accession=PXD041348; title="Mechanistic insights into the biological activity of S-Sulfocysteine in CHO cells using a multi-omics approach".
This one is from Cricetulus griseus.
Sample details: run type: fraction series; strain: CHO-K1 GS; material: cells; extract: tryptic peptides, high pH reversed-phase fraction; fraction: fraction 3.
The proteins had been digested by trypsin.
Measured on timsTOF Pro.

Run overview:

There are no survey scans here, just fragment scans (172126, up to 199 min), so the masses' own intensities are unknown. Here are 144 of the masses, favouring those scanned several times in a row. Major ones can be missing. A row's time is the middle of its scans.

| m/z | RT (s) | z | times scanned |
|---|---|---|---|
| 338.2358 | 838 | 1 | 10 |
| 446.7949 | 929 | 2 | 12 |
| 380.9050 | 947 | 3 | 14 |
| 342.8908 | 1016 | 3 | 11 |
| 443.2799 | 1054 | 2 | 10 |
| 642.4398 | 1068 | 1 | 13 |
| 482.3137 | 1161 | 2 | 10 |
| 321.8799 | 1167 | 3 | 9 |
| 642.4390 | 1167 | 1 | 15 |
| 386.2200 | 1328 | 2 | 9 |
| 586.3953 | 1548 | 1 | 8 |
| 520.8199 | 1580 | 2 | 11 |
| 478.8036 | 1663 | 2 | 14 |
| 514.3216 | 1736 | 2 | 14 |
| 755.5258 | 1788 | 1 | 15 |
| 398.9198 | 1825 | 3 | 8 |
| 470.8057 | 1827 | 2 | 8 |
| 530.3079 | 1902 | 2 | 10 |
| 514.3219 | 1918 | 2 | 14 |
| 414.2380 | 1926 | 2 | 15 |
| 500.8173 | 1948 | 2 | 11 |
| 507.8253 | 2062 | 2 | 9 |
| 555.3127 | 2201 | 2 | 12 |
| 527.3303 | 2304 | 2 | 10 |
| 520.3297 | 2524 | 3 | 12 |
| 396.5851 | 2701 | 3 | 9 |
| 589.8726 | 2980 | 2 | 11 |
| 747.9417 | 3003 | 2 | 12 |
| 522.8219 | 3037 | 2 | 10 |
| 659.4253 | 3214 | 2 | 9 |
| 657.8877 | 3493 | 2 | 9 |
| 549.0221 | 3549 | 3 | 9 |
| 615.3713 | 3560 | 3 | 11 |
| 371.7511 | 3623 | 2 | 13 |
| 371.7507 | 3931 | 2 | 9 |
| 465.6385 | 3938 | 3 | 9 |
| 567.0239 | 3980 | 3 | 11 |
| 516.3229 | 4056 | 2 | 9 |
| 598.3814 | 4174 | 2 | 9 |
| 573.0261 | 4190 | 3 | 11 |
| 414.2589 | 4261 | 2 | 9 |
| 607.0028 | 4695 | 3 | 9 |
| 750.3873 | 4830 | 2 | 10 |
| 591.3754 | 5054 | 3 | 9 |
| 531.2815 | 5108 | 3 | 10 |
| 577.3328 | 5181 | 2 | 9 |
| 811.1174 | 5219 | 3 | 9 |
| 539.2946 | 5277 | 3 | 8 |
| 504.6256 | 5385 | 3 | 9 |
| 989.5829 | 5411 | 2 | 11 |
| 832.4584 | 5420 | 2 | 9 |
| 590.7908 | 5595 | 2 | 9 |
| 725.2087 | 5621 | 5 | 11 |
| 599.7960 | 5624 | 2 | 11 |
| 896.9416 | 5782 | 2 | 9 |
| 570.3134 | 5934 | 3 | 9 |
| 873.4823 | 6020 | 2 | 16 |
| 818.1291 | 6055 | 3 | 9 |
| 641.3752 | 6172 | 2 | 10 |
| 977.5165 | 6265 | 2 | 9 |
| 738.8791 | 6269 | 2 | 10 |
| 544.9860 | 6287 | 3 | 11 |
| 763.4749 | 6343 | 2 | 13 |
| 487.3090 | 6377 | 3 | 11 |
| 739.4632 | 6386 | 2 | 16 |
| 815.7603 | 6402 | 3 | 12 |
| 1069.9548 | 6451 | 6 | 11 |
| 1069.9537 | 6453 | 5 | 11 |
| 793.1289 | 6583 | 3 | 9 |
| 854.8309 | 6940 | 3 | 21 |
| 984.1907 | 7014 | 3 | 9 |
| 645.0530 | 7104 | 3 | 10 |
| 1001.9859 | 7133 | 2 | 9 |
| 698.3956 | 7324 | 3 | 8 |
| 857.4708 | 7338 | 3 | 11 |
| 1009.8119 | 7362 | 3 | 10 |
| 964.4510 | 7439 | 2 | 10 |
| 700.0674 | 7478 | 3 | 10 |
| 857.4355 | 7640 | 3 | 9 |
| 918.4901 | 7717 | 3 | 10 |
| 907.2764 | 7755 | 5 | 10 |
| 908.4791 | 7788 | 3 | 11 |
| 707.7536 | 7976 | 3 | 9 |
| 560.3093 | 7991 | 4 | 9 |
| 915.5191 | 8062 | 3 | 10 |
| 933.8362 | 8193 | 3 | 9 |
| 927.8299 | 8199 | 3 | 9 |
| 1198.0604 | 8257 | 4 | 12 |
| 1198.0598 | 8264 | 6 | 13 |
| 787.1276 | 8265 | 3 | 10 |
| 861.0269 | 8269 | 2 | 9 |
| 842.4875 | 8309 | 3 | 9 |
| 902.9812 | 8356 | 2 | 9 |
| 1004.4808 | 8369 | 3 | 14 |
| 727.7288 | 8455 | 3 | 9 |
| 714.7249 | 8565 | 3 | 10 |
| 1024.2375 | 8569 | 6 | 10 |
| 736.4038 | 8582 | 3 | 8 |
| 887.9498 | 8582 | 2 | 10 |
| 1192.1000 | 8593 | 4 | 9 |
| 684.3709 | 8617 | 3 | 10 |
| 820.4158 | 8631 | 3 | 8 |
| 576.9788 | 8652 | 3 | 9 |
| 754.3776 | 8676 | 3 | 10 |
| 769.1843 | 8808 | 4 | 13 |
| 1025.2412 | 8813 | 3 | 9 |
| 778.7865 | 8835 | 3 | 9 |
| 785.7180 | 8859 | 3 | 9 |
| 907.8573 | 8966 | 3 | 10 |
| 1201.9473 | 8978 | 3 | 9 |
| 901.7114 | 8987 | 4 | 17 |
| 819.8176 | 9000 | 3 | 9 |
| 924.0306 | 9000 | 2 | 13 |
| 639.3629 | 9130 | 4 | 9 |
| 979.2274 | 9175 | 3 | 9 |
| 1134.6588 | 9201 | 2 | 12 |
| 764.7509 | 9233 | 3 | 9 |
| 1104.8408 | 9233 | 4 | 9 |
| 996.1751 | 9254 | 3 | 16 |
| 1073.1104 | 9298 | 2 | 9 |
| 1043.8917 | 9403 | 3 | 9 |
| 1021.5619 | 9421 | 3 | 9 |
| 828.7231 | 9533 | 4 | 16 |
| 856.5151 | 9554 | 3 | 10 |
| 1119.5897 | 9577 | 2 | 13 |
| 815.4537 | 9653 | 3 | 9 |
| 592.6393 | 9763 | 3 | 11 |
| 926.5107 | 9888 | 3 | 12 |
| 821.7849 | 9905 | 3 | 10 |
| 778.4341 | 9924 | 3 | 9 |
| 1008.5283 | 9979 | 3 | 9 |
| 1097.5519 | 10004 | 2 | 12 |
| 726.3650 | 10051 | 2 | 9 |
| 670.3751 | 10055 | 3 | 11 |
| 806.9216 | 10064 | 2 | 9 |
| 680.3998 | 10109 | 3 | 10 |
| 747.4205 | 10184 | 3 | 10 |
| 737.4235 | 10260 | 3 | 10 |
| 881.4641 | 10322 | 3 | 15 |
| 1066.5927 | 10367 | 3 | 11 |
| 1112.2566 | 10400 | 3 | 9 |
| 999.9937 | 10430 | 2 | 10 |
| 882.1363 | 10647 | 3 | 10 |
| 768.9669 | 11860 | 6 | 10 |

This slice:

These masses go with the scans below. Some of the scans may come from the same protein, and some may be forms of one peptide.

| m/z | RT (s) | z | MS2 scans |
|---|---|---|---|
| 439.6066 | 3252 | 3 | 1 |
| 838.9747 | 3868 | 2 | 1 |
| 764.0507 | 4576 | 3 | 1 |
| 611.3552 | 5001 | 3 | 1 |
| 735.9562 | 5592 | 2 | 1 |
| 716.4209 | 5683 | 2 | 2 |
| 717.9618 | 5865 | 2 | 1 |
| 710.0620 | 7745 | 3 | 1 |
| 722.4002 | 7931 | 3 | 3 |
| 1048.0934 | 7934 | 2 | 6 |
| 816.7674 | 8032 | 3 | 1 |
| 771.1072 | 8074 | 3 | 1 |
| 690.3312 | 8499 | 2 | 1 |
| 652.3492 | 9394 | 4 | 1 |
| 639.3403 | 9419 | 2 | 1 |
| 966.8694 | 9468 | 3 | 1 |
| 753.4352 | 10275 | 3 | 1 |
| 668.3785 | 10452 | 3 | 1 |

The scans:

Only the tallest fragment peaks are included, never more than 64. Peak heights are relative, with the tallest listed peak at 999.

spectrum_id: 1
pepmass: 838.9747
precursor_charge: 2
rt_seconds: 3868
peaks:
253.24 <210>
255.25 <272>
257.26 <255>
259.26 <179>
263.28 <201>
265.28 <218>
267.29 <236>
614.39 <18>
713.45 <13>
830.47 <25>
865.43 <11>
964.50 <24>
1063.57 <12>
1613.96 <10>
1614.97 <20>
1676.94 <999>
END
Fragment matches: 614.39 (y2), 713.45 (y3), 830.47 (precursor-NH3++), 865.43 (b6), 964.50 (b7), 1063.57 (b8), 1676.94 (precursor)
Plausible peptides:
#1 (tmtpro)-QSSGSNVVYK(tmtpro) (0.90)

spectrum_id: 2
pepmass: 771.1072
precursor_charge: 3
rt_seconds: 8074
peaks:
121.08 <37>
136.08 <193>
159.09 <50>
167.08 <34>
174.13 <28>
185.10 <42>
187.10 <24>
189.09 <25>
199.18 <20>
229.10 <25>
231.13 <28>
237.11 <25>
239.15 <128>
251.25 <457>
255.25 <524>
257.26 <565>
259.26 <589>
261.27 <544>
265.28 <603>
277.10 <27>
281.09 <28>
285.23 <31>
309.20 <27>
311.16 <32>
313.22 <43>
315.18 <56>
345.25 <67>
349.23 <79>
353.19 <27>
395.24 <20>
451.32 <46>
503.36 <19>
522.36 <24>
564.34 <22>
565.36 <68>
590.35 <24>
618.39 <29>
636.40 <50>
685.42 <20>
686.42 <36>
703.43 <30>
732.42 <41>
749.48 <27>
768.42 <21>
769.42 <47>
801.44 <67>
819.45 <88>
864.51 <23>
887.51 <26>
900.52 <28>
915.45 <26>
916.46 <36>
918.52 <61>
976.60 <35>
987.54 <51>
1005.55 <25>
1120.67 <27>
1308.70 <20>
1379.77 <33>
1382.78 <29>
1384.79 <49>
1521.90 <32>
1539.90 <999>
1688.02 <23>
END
Fragment matches: 451.32 (y1), 503.36 (b2), 565.36 (y2), 618.39 (y3-H2O), 636.40 (y3), 732.42 (b4), 749.48 (y4), 801.44 (b5-H2O), 819.45 (b5), 864.51 (y5), 900.52 (b6-H2O), 918.52 (b6), 987.54 (b7-H2O), 1005.55 (b7)
Plausible peptides:
#1 (tmtpro)-VVDNSVSLSELDLANK(tmtpro) (0.90)

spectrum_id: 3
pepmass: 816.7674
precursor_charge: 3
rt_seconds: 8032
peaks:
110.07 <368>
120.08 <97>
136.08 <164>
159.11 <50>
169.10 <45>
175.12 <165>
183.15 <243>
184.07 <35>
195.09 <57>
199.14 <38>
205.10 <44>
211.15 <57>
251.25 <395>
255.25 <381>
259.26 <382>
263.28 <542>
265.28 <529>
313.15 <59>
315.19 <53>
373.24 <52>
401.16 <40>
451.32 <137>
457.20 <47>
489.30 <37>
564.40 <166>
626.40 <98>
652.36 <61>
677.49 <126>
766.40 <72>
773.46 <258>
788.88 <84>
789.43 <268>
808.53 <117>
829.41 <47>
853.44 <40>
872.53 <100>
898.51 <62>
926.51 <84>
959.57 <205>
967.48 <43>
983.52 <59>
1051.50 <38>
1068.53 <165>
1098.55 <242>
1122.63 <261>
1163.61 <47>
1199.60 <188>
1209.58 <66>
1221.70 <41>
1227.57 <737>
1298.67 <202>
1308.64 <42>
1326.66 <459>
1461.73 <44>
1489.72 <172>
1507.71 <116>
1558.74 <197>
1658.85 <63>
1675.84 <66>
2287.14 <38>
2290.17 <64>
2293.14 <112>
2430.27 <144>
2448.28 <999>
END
Fragment matches: 110.07 (imm(H)), 120.08 (imm(F)), 136.08 (imm(Y)), 169.10 (internal-AP), 175.12 (y1), 183.15 (internal-PI-CO), 195.09 (internal-HG), 199.14 (internal-VV), 205.10 (internal-FG), 211.15 (internal-PI), 626.40 (y6), 773.46 (y7), 788.88 (b12++), 789.43 (b5), 829.41 (b13-H2O++), 872.53 (y8), 926.51 (b6), 959.57 (y9), 983.52 (b7), 1098.55 (b8), 1122.63 (y10), 1199.60 (a9), 1209.58 (b9-H2O), 1221.70 (y11), 1227.57 (b9), 1308.64 (b10-H2O), 1326.66 (b10), 1461.73 (a11), 1489.72 (b11), 1558.74 (b12-H2O), 1675.84 (b13), 2448.28 (precursor)
Plausible peptides:
#1 (tmtpro)-NVVGDHGDEVYSVFGAPILR (0.99)

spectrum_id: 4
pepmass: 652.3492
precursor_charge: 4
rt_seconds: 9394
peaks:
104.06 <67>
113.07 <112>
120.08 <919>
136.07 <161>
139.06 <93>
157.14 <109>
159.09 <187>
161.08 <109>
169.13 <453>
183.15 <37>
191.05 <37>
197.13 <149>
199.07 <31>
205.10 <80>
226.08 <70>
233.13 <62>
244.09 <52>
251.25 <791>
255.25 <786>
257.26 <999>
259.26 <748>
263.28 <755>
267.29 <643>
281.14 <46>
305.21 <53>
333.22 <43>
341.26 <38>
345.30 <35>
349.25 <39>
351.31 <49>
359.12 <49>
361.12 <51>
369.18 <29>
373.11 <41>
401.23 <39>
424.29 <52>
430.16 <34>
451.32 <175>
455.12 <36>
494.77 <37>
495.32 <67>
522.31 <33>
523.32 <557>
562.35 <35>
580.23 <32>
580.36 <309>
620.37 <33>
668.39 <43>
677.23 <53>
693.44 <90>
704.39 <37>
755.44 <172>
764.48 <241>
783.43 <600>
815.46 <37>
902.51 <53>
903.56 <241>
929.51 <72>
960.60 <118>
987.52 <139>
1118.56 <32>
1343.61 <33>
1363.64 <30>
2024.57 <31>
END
Fragment matches: 104.06 (imm(M)), 120.08 (imm(F)), 136.07 (imm(Y)), 305.21 (whole tag), 424.29 (a1), 451.32 (y1), 495.32 (a2), 523.32 (b2), 562.35 (y2-H2O), 580.36 (y2), 620.37 (b3), 693.44 (y3), 755.44 (a4), 764.48 (y4), 783.43 (b4), 960.60 (y6), 987.52 (b6), 1118.56 (b7)
Plausible peptides:
#1 (tmtpro)-FAPYFGMNEDAVPVAIEK(tmtpro) (0.99)

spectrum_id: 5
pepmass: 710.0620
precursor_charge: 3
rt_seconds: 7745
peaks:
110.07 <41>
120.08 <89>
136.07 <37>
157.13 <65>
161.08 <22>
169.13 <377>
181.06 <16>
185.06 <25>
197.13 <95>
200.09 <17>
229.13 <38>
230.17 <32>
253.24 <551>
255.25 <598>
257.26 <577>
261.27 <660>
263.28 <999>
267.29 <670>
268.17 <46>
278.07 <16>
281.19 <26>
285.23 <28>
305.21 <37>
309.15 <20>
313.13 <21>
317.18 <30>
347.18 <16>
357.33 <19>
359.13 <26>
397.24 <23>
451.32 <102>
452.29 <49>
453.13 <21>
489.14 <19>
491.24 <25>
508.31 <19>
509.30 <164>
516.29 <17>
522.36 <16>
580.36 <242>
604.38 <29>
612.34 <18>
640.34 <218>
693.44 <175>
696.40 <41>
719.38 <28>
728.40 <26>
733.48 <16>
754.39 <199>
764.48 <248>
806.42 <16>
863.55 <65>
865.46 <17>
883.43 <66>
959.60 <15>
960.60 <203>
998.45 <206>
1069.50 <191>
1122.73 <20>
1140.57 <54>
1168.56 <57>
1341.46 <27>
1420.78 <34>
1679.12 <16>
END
Compared with scan 4, the neutral mass is about 478.20 Da lighter. Recurring here: scan 4's y1, y2, y3, y4 and y6. Shifted by that mass: that scan's b7 to 640.34 (b3 here).
Fragment matches: 120.08 (imm(F)), 268.17 (internal-AVP), 305.21 (whole tag), 451.32 (y1), 452.29 (b1), 509.30 (b2), 580.36 (y2), 612.34 (a3), 640.34 (b3), 693.44 (y3), 754.39 (b4), 764.48 (y4), 863.55 (y5), 883.43 (b5), 960.60 (y6), 998.45 (b6), 1069.50 (b7), 1140.57 (a8), 1168.56 (b8)
Plausible peptides:
#1 (tmtpro)-FGMNEDAVPVAIEK(tmtpro) (0.99)

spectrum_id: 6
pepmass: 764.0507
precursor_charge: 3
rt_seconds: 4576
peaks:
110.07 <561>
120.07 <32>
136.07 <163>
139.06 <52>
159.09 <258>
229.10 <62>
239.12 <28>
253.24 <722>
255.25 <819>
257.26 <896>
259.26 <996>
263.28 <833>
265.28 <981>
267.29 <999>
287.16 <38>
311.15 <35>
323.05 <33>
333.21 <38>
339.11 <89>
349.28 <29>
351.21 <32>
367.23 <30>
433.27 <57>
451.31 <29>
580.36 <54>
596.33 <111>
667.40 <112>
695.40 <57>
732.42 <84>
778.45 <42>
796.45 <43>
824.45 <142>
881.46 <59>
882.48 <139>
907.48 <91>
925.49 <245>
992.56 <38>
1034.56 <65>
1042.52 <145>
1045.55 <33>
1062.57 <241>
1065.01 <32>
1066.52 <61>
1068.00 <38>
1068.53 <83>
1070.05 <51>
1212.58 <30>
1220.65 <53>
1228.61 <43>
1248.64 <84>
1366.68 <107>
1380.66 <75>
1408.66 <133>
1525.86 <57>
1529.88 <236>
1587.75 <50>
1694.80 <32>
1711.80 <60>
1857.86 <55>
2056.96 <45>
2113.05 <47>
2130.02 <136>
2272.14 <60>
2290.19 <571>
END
Fragment matches: 110.07 (imm(H)), 136.07 (imm(Y)), 159.09 (imm(W)), 433.27 (b1), 451.31 (y1), 580.36 (y2), 596.33 (b2), 667.40 (y3), 695.40 (b3), 796.45 (a4), 824.45 (b4), 882.48 (y5), 907.48 (b5-H2O), 925.49 (b5), 1034.56 (a6), 1042.52 (y6), 1062.57 (b6), 1228.61 (y7), 1248.64 (b7), 1380.66 (a8), 1408.66 (b8), 1694.80 (y11), 1857.86 (y12)
Plausible peptides:
#1 (tmtpro)-QYVETHWC(cam)SQSEK(tmtpro) (0.99)

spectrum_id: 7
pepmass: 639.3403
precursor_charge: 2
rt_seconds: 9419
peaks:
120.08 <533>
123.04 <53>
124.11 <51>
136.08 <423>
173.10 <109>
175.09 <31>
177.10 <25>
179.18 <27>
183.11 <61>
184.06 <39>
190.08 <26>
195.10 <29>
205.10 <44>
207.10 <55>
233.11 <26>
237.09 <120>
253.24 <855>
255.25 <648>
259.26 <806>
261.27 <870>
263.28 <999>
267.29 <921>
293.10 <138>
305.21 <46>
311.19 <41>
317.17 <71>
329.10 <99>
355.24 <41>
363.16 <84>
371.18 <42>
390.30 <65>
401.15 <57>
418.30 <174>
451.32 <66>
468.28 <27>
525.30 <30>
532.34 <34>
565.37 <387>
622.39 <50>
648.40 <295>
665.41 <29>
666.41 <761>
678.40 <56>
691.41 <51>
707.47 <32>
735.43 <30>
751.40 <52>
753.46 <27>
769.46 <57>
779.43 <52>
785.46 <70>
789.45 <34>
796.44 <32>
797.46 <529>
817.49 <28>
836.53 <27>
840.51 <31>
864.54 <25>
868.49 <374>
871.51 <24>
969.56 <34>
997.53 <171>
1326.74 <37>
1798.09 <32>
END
Fragment matches: 120.08 (imm(F)), 136.08 (imm(Y)), 305.21 (whole tag), 390.30 (a1), 418.30 (b1), 565.37 (b2), 648.40 (b3-H2O), 666.41 (b3), 769.46 (a4), 797.46 (b4), 868.49 (b5), 997.53 (b6)
Plausible peptides:
#1 (tmtpro)-IFTMAEVY (0.95)

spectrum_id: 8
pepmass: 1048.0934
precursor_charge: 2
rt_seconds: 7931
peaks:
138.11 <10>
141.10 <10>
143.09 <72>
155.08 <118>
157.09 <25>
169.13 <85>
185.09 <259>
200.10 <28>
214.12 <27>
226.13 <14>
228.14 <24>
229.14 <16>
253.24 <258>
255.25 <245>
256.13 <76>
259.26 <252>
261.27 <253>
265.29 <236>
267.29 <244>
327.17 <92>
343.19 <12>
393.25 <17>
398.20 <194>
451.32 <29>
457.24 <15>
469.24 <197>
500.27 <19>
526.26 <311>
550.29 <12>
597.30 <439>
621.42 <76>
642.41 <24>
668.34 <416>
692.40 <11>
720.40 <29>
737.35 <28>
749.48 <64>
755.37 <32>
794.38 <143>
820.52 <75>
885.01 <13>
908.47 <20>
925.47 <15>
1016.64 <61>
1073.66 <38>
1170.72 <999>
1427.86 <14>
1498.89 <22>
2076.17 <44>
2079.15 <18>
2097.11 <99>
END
Fragment matches: 155.08 (internal-PG), 185.09 (b2), 200.10 (internal-AQ), 256.13 (b3), 327.17 (b4), 398.20 (b5), 451.32 (y1), 469.24 (b6), 526.26 (b7), 597.30 (b8), 621.42 (y3), 642.41 (y10++), 668.34 (b9), 737.35 (b10-H2O), 749.48 (y4), 755.37 (b10), 794.38 (b11-H2O), 820.52 (y5), 885.01 (y17++), 925.47 (b12), 1016.64 (y7), 1073.66 (y8), 1170.72 (y9), 1427.86 (y12), 1498.89 (y13)
Plausible peptides:
#1 (ac)-AAAAAAGAASGLPGPVAQGLK(tmtpro) (0.99)

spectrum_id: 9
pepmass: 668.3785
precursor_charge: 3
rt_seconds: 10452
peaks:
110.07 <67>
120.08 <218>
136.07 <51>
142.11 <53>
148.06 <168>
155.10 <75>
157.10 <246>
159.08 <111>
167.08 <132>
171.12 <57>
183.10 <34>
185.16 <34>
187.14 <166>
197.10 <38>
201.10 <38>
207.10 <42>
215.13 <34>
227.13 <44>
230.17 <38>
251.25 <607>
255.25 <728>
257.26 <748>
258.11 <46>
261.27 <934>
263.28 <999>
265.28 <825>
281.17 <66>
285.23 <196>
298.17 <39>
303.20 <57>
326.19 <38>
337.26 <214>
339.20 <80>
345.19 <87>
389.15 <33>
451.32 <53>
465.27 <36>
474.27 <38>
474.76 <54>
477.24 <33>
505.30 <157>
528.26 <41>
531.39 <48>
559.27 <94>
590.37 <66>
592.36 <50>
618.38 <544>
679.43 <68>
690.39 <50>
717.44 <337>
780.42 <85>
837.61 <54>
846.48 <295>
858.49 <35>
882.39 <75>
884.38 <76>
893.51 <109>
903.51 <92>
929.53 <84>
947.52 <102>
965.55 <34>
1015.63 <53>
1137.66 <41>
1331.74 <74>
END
Fragment matches: 148.06 (y1), 258.11 (y2-H2O), 505.30 (b2), 559.27 (y5), 590.37 (a3), 618.38 (b3), 717.44 (b4), 846.48 (b5), 929.53 (b6-H2O), 947.52 (b6)
Plausible peptides:
#1 (tmtpro)-EALVETLTGILSPVQE (0.85)

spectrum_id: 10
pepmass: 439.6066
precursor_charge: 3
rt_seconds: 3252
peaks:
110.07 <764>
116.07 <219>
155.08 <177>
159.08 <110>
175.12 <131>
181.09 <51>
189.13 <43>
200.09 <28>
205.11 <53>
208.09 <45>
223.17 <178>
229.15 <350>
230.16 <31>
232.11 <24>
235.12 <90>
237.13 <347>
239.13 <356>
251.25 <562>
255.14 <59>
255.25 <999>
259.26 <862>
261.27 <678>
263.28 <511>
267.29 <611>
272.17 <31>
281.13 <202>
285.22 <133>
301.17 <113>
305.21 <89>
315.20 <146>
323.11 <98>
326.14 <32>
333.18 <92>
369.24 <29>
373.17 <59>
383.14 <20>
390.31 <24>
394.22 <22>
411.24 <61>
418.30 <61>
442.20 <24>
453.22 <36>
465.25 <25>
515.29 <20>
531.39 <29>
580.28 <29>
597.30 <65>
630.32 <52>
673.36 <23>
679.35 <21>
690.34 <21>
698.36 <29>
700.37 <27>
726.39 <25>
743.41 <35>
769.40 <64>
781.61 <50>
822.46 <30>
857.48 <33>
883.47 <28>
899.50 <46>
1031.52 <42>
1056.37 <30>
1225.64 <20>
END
Fragment matches: no assignments
Plausible peptides: none found

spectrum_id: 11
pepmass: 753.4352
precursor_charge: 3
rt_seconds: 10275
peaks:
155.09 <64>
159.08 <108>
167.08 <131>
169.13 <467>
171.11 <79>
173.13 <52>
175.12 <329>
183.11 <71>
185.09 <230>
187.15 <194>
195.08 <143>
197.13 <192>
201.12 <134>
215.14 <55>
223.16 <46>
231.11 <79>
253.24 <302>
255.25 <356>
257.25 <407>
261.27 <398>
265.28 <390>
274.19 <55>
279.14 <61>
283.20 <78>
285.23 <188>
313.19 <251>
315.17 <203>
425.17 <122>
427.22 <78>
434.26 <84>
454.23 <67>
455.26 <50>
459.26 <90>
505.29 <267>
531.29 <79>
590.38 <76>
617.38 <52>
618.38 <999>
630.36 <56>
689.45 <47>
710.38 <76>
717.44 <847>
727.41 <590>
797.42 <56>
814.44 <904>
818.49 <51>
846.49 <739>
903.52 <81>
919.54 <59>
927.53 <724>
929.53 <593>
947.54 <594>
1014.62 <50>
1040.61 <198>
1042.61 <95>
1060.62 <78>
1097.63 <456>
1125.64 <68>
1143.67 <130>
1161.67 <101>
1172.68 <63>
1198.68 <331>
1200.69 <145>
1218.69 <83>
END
Against scan 9, the neutral mass is about 255.17 Da heavier. Shared peaks include scan 9's b2, b3, b4, b5 and b6. Shifted by that mass: that scan's y5 to 814.44 (y7 here).
Fragment matches: 167.08 (internal-SP-H2O), 169.13 (internal-PV-CO), 173.13 (internal-LS-CO), 175.12 (y1), 183.11 (internal-LS-H2O), 185.09 (internal-SP), 197.13 (internal-PV), 201.12 (internal-LS), 274.19 (y2), 434.26 (b1), 455.26 (y8-H2O++), 505.29 (b2), 531.29 (y4), 590.38 (a3), 618.38 (b3), 630.36 (y5), 689.45 (a4), 710.38 (y6-NH3), 717.44 (b4), 727.41 (y6), 797.42 (y7-NH3), 814.44 (y7), 818.49 (a5), 846.49 (b5), 919.54 (a6), 927.53 (y8), 929.53 (b6-H2O), 947.54 (b6), 1040.61 (y9), 1042.61 (b7-H2O), 1060.62 (b7), 1097.63 (y10), 1143.67 (b8-H2O), 1161.67 (b8), 1198.68 (y11), 1200.69 (b9-H2O), 1218.69 (b9)
Plausible peptides:
#1 (tmtpro)-EALVETLTGILSPVQEVR (0.99)

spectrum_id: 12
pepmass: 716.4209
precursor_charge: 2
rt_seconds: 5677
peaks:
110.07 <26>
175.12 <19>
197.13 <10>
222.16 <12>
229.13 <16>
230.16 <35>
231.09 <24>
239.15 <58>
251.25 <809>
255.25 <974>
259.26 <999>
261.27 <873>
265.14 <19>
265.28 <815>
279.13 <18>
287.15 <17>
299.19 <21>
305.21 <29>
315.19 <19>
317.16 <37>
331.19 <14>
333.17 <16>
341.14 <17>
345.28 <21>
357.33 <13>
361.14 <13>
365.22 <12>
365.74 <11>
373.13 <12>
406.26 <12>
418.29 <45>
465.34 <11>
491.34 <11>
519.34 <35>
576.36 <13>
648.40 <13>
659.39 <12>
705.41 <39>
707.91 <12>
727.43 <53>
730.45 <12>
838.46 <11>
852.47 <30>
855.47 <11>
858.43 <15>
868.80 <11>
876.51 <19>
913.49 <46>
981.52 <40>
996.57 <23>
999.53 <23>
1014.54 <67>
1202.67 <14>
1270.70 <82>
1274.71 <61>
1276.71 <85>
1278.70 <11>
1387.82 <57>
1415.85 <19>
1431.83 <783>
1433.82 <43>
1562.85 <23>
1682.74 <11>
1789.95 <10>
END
Fragment matches: 305.21 (whole tag), 418.29 (b1), 576.36 (a3), 705.41 (b4), 707.91 (precursor-NH3++), 727.43 (y3), 852.47 (b5), 981.52 (b6), 1014.54 (y6), 1431.83 (precursor)
Plausible peptides:
#1 (tmtpro)-IGETFEK(tmtpro) (0.80)
#2 (tmtpro)-IGTEFEK(tmtpro) (0.10)
Two adjacent residues could be the other way round.

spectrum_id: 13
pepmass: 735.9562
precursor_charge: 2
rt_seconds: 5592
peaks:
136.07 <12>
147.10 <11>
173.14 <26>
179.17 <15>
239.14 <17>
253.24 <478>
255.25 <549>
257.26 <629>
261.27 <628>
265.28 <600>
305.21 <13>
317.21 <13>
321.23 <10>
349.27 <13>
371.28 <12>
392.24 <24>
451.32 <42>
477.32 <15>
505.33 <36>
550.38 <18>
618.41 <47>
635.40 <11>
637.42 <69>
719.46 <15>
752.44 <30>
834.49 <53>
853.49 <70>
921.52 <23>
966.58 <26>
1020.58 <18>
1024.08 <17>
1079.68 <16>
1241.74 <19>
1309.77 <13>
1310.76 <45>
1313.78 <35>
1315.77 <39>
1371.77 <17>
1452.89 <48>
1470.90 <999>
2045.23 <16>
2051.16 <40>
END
Fragment matches: 305.21 (whole tag), 392.24 (b1), 451.32 (y1), 505.33 (b2), 550.38 (y2), 618.41 (b3), 637.42 (y3), 719.46 (b4), 752.44 (y4), 834.49 (b5), 853.49 (y5), 921.52 (b6), 966.58 (y6), 1020.58 (b7), 1079.68 (y7), 1470.90 (precursor)
Plausible peptides:
#1 (tmtpro)-SIITDSVK(tmtpro) (0.90)

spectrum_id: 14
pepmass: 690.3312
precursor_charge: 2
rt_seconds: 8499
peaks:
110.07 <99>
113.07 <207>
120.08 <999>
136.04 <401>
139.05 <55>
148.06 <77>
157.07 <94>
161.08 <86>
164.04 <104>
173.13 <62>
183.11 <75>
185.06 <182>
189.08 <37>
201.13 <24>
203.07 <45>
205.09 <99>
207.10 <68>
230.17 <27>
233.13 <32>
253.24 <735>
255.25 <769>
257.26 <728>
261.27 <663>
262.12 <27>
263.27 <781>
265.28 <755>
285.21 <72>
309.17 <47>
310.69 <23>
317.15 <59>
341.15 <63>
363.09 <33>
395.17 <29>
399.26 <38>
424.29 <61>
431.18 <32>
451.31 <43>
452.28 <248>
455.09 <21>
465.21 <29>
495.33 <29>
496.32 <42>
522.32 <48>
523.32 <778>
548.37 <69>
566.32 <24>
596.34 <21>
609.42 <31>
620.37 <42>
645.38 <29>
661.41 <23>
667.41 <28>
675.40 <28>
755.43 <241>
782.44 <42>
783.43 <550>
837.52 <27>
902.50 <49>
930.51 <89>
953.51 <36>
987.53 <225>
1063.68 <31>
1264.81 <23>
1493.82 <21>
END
Relative to scan 4, the neutral mass is about 1226.72 Da lighter. Recurring here: that scan's b2, b3, b4 and b6.
Fragment matches: 120.08 (imm(F)), 148.06 (y1), 424.29 (a1), 452.28 (b1), 465.21 (internal-PYFG), 495.33 (a2), 523.32 (b2), 620.37 (b3), 755.43 (a4), 783.43 (b4), 902.50 (a5), 930.51 (b5), 987.53 (b6)
Plausible peptides:
#1 (tmtpro)-FAPYFGMNE (0.99)

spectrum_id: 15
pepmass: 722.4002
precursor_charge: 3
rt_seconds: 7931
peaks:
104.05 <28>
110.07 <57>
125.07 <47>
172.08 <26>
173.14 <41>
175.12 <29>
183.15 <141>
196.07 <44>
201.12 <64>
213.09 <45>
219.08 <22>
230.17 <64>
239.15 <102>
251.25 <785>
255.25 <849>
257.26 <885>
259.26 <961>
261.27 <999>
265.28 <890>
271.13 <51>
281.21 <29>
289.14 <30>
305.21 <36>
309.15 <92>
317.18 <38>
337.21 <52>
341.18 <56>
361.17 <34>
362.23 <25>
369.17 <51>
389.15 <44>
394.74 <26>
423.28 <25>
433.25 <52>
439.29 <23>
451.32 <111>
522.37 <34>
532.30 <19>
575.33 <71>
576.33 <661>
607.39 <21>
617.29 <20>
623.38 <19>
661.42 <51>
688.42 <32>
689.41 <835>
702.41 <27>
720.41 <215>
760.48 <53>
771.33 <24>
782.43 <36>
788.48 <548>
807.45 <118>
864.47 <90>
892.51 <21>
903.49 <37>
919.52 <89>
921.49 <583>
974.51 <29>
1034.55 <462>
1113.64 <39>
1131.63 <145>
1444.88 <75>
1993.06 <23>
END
Fragment matches: no assignments
Plausible peptides: no reliable match

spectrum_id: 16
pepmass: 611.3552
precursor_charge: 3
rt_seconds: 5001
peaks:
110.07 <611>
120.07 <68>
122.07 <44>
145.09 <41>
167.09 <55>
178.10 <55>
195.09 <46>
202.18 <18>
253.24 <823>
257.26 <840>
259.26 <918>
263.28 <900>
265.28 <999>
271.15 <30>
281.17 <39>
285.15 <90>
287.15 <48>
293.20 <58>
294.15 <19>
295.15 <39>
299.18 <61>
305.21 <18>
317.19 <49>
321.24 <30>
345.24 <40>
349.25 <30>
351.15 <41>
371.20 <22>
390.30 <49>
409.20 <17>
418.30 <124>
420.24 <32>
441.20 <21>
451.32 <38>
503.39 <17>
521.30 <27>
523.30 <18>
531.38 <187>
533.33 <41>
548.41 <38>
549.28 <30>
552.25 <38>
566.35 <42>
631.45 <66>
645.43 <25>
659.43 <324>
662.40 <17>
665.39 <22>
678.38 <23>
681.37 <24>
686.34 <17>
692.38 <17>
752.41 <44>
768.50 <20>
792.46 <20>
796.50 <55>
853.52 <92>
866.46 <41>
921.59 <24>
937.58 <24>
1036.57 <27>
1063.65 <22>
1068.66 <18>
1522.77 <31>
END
Fragment matches: 110.07 (imm(H)), 285.15 (internal-GIN), 305.21 (whole tag), 390.30 (a1), 418.30 (b1), 451.32 (y1), 503.39 (a2), 531.38 (b2), 566.35 (y2), 631.45 (a3), 659.43 (b3), 681.37 (y3), 752.41 (y4), 768.50 (a4), 796.50 (b4), 853.52 (b5), 866.46 (y5), 1036.57 (y7)
Plausible peptides:
#1 (tmtpro)-LLQHGINADDK(tmtpro) (0.99)

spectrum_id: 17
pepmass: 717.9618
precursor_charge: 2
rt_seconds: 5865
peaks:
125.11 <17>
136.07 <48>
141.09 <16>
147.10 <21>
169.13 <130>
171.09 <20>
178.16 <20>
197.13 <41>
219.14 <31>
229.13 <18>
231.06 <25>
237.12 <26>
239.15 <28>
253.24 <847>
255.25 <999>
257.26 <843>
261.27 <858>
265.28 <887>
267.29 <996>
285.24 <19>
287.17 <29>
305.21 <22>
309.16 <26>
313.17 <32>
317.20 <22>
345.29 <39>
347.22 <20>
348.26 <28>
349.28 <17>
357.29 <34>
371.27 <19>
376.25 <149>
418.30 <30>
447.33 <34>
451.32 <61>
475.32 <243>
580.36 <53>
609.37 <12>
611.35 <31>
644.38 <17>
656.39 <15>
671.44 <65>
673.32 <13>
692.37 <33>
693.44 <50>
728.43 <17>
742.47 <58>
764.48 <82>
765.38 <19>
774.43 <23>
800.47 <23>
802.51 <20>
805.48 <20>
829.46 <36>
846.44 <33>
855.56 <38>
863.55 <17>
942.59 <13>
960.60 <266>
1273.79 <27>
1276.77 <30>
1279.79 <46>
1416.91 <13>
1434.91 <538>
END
Relative to scan 5, this peptide measures about 693.26 Da lighter. The peaks in common include scan 5's y1, y2, y3, y4, y5 and y6.
Fragment matches: 305.21 (whole tag), 348.26 (a1), 376.25 (b1), 447.33 (a2), 451.32 (y1), 475.32 (b2), 580.36 (y2), 671.44 (b4), 693.44 (y3), 742.47 (b5), 764.48 (y4), 855.56 (b6), 863.55 (y5), 942.59 (y6-H2O), 960.60 (y6), 1434.91 (precursor)
Plausible peptides:
#1 (tmtpro)-AVPVAIEK(tmtpro) (0.90)

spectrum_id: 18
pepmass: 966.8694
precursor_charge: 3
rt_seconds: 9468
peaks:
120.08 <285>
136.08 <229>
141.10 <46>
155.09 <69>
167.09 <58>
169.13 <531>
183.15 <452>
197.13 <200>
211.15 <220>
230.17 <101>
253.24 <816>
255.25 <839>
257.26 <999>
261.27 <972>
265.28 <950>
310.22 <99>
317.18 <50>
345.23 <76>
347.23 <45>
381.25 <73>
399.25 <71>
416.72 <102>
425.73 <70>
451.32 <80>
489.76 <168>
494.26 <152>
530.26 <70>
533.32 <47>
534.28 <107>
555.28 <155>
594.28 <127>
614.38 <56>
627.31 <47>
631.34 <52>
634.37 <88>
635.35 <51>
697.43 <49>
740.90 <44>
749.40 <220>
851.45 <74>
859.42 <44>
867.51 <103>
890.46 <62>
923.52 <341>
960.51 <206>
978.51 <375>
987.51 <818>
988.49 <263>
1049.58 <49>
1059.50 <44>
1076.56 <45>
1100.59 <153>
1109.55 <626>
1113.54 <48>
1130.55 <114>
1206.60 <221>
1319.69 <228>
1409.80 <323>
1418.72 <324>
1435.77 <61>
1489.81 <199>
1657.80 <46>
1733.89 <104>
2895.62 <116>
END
Fragment matches: 136.08 (imm(Y)), 381.25 (internal-PLVA), 451.32 (y1), 494.26 (y5++), 533.32 (b2), 614.38 (y2), 634.37 (b3), 749.40 (b4), 890.46 (y4), 923.52 (y5-CH4SO), 960.51 (b6-H2O), 978.51 (b6), 987.51 (y5), 1100.59 (y6), 1109.55 (b7), 1206.60 (b8), 1319.69 (b9), 1409.80 (y9), 1489.81 (b11)
Plausible peptides:
#1 (tmtpro)-EVTDTQMPLVAPVILPEM(ox)YK(tmtpro) (0.99)

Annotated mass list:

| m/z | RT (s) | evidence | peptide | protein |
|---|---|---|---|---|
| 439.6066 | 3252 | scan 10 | not assigned | - |
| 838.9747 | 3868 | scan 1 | (tmtpro)-QSSGSNVVYK(tmtpro) | Cep290 |
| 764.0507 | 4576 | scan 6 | (tmtpro)-QYVETHWC(cam)SQSEK(tmtpro) | Ipo9 |
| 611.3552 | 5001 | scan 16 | (tmtpro)-LLQHGINADDK(tmtpro) | Ipo9 |
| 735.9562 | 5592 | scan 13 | (tmtpro)-SIITDSVK(tmtpro) | Ipo9 |
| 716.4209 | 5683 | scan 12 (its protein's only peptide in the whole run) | (tmtpro)-IGETFEK(tmtpro) (uncertain) | Cpa4, if the peptide is right (rests on one peptide) |
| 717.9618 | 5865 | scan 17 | (tmtpro)-AVPVAIEK(tmtpro) | Carboxylic ester hydrolase (A0A9J7FJ68) |
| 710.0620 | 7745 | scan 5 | (tmtpro)-FGMNEDAVPVAIEK(tmtpro) | Carboxylic ester hydrolase (A0A9J7FJ68) |
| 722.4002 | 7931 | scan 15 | not assigned | - |
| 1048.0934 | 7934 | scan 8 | (ac)-AAAAAAGAASGLPGPVAQGLK(tmtpro) | Ipo9 |
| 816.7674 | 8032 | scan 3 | (tmtpro)-NVVGDHGDEVYSVFGAPILR | Carboxylic ester hydrolase (A0A9J7FJ68) |
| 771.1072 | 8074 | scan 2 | (tmtpro)-VVDNSVSLSELDLANK(tmtpro) | Cep290 |
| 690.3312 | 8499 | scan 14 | (tmtpro)-FAPYFGMNE | Carboxylic ester hydrolase (A0A9J7FJ68) |
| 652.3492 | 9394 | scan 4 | (tmtpro)-FAPYFGMNEDAVPVAIEK(tmtpro) | Carboxylic ester hydrolase (A0A9J7FJ68) |
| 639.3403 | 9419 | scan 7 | (tmtpro)-IFTMAEVY | Ipo9 |
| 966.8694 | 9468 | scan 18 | (tmtpro)-EVTDTQMPLVAPVILPEM(ox)YK(tmtpro) | Ipo9 |
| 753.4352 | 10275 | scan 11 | (tmtpro)-EALVETLTGILSPVQEVR | Ipo9 |
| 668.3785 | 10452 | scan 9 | (tmtpro)-EALVETLTGILSPVQE | Ipo9 |

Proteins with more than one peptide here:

- Scans 1 and 2: 2 peptides of Centrosomal protein of 290 kDa isoform X1 (Cep290, A0A9J7HCC5). These scans cover residues 1024-1033 and 1224-1239 of its 2751 residues.
- Scans 3, 4, 5, 14 and 17: 5 peptides of Carboxylic ester hydrolase (LOC100769145, A0A9J7FJ68). These scans cover residues 405-422 and 483-502 of its 583 residues.
- Scans 6, 7, 8, 9, 11, 13, 16 and 18: 8 peptides of Importin-9 isoform X1 (Ipo9, A0A9J7G467). These scans cover residues 2-40, 83-95, 176-203, 459-466 and 866-876 of its 1042 residues.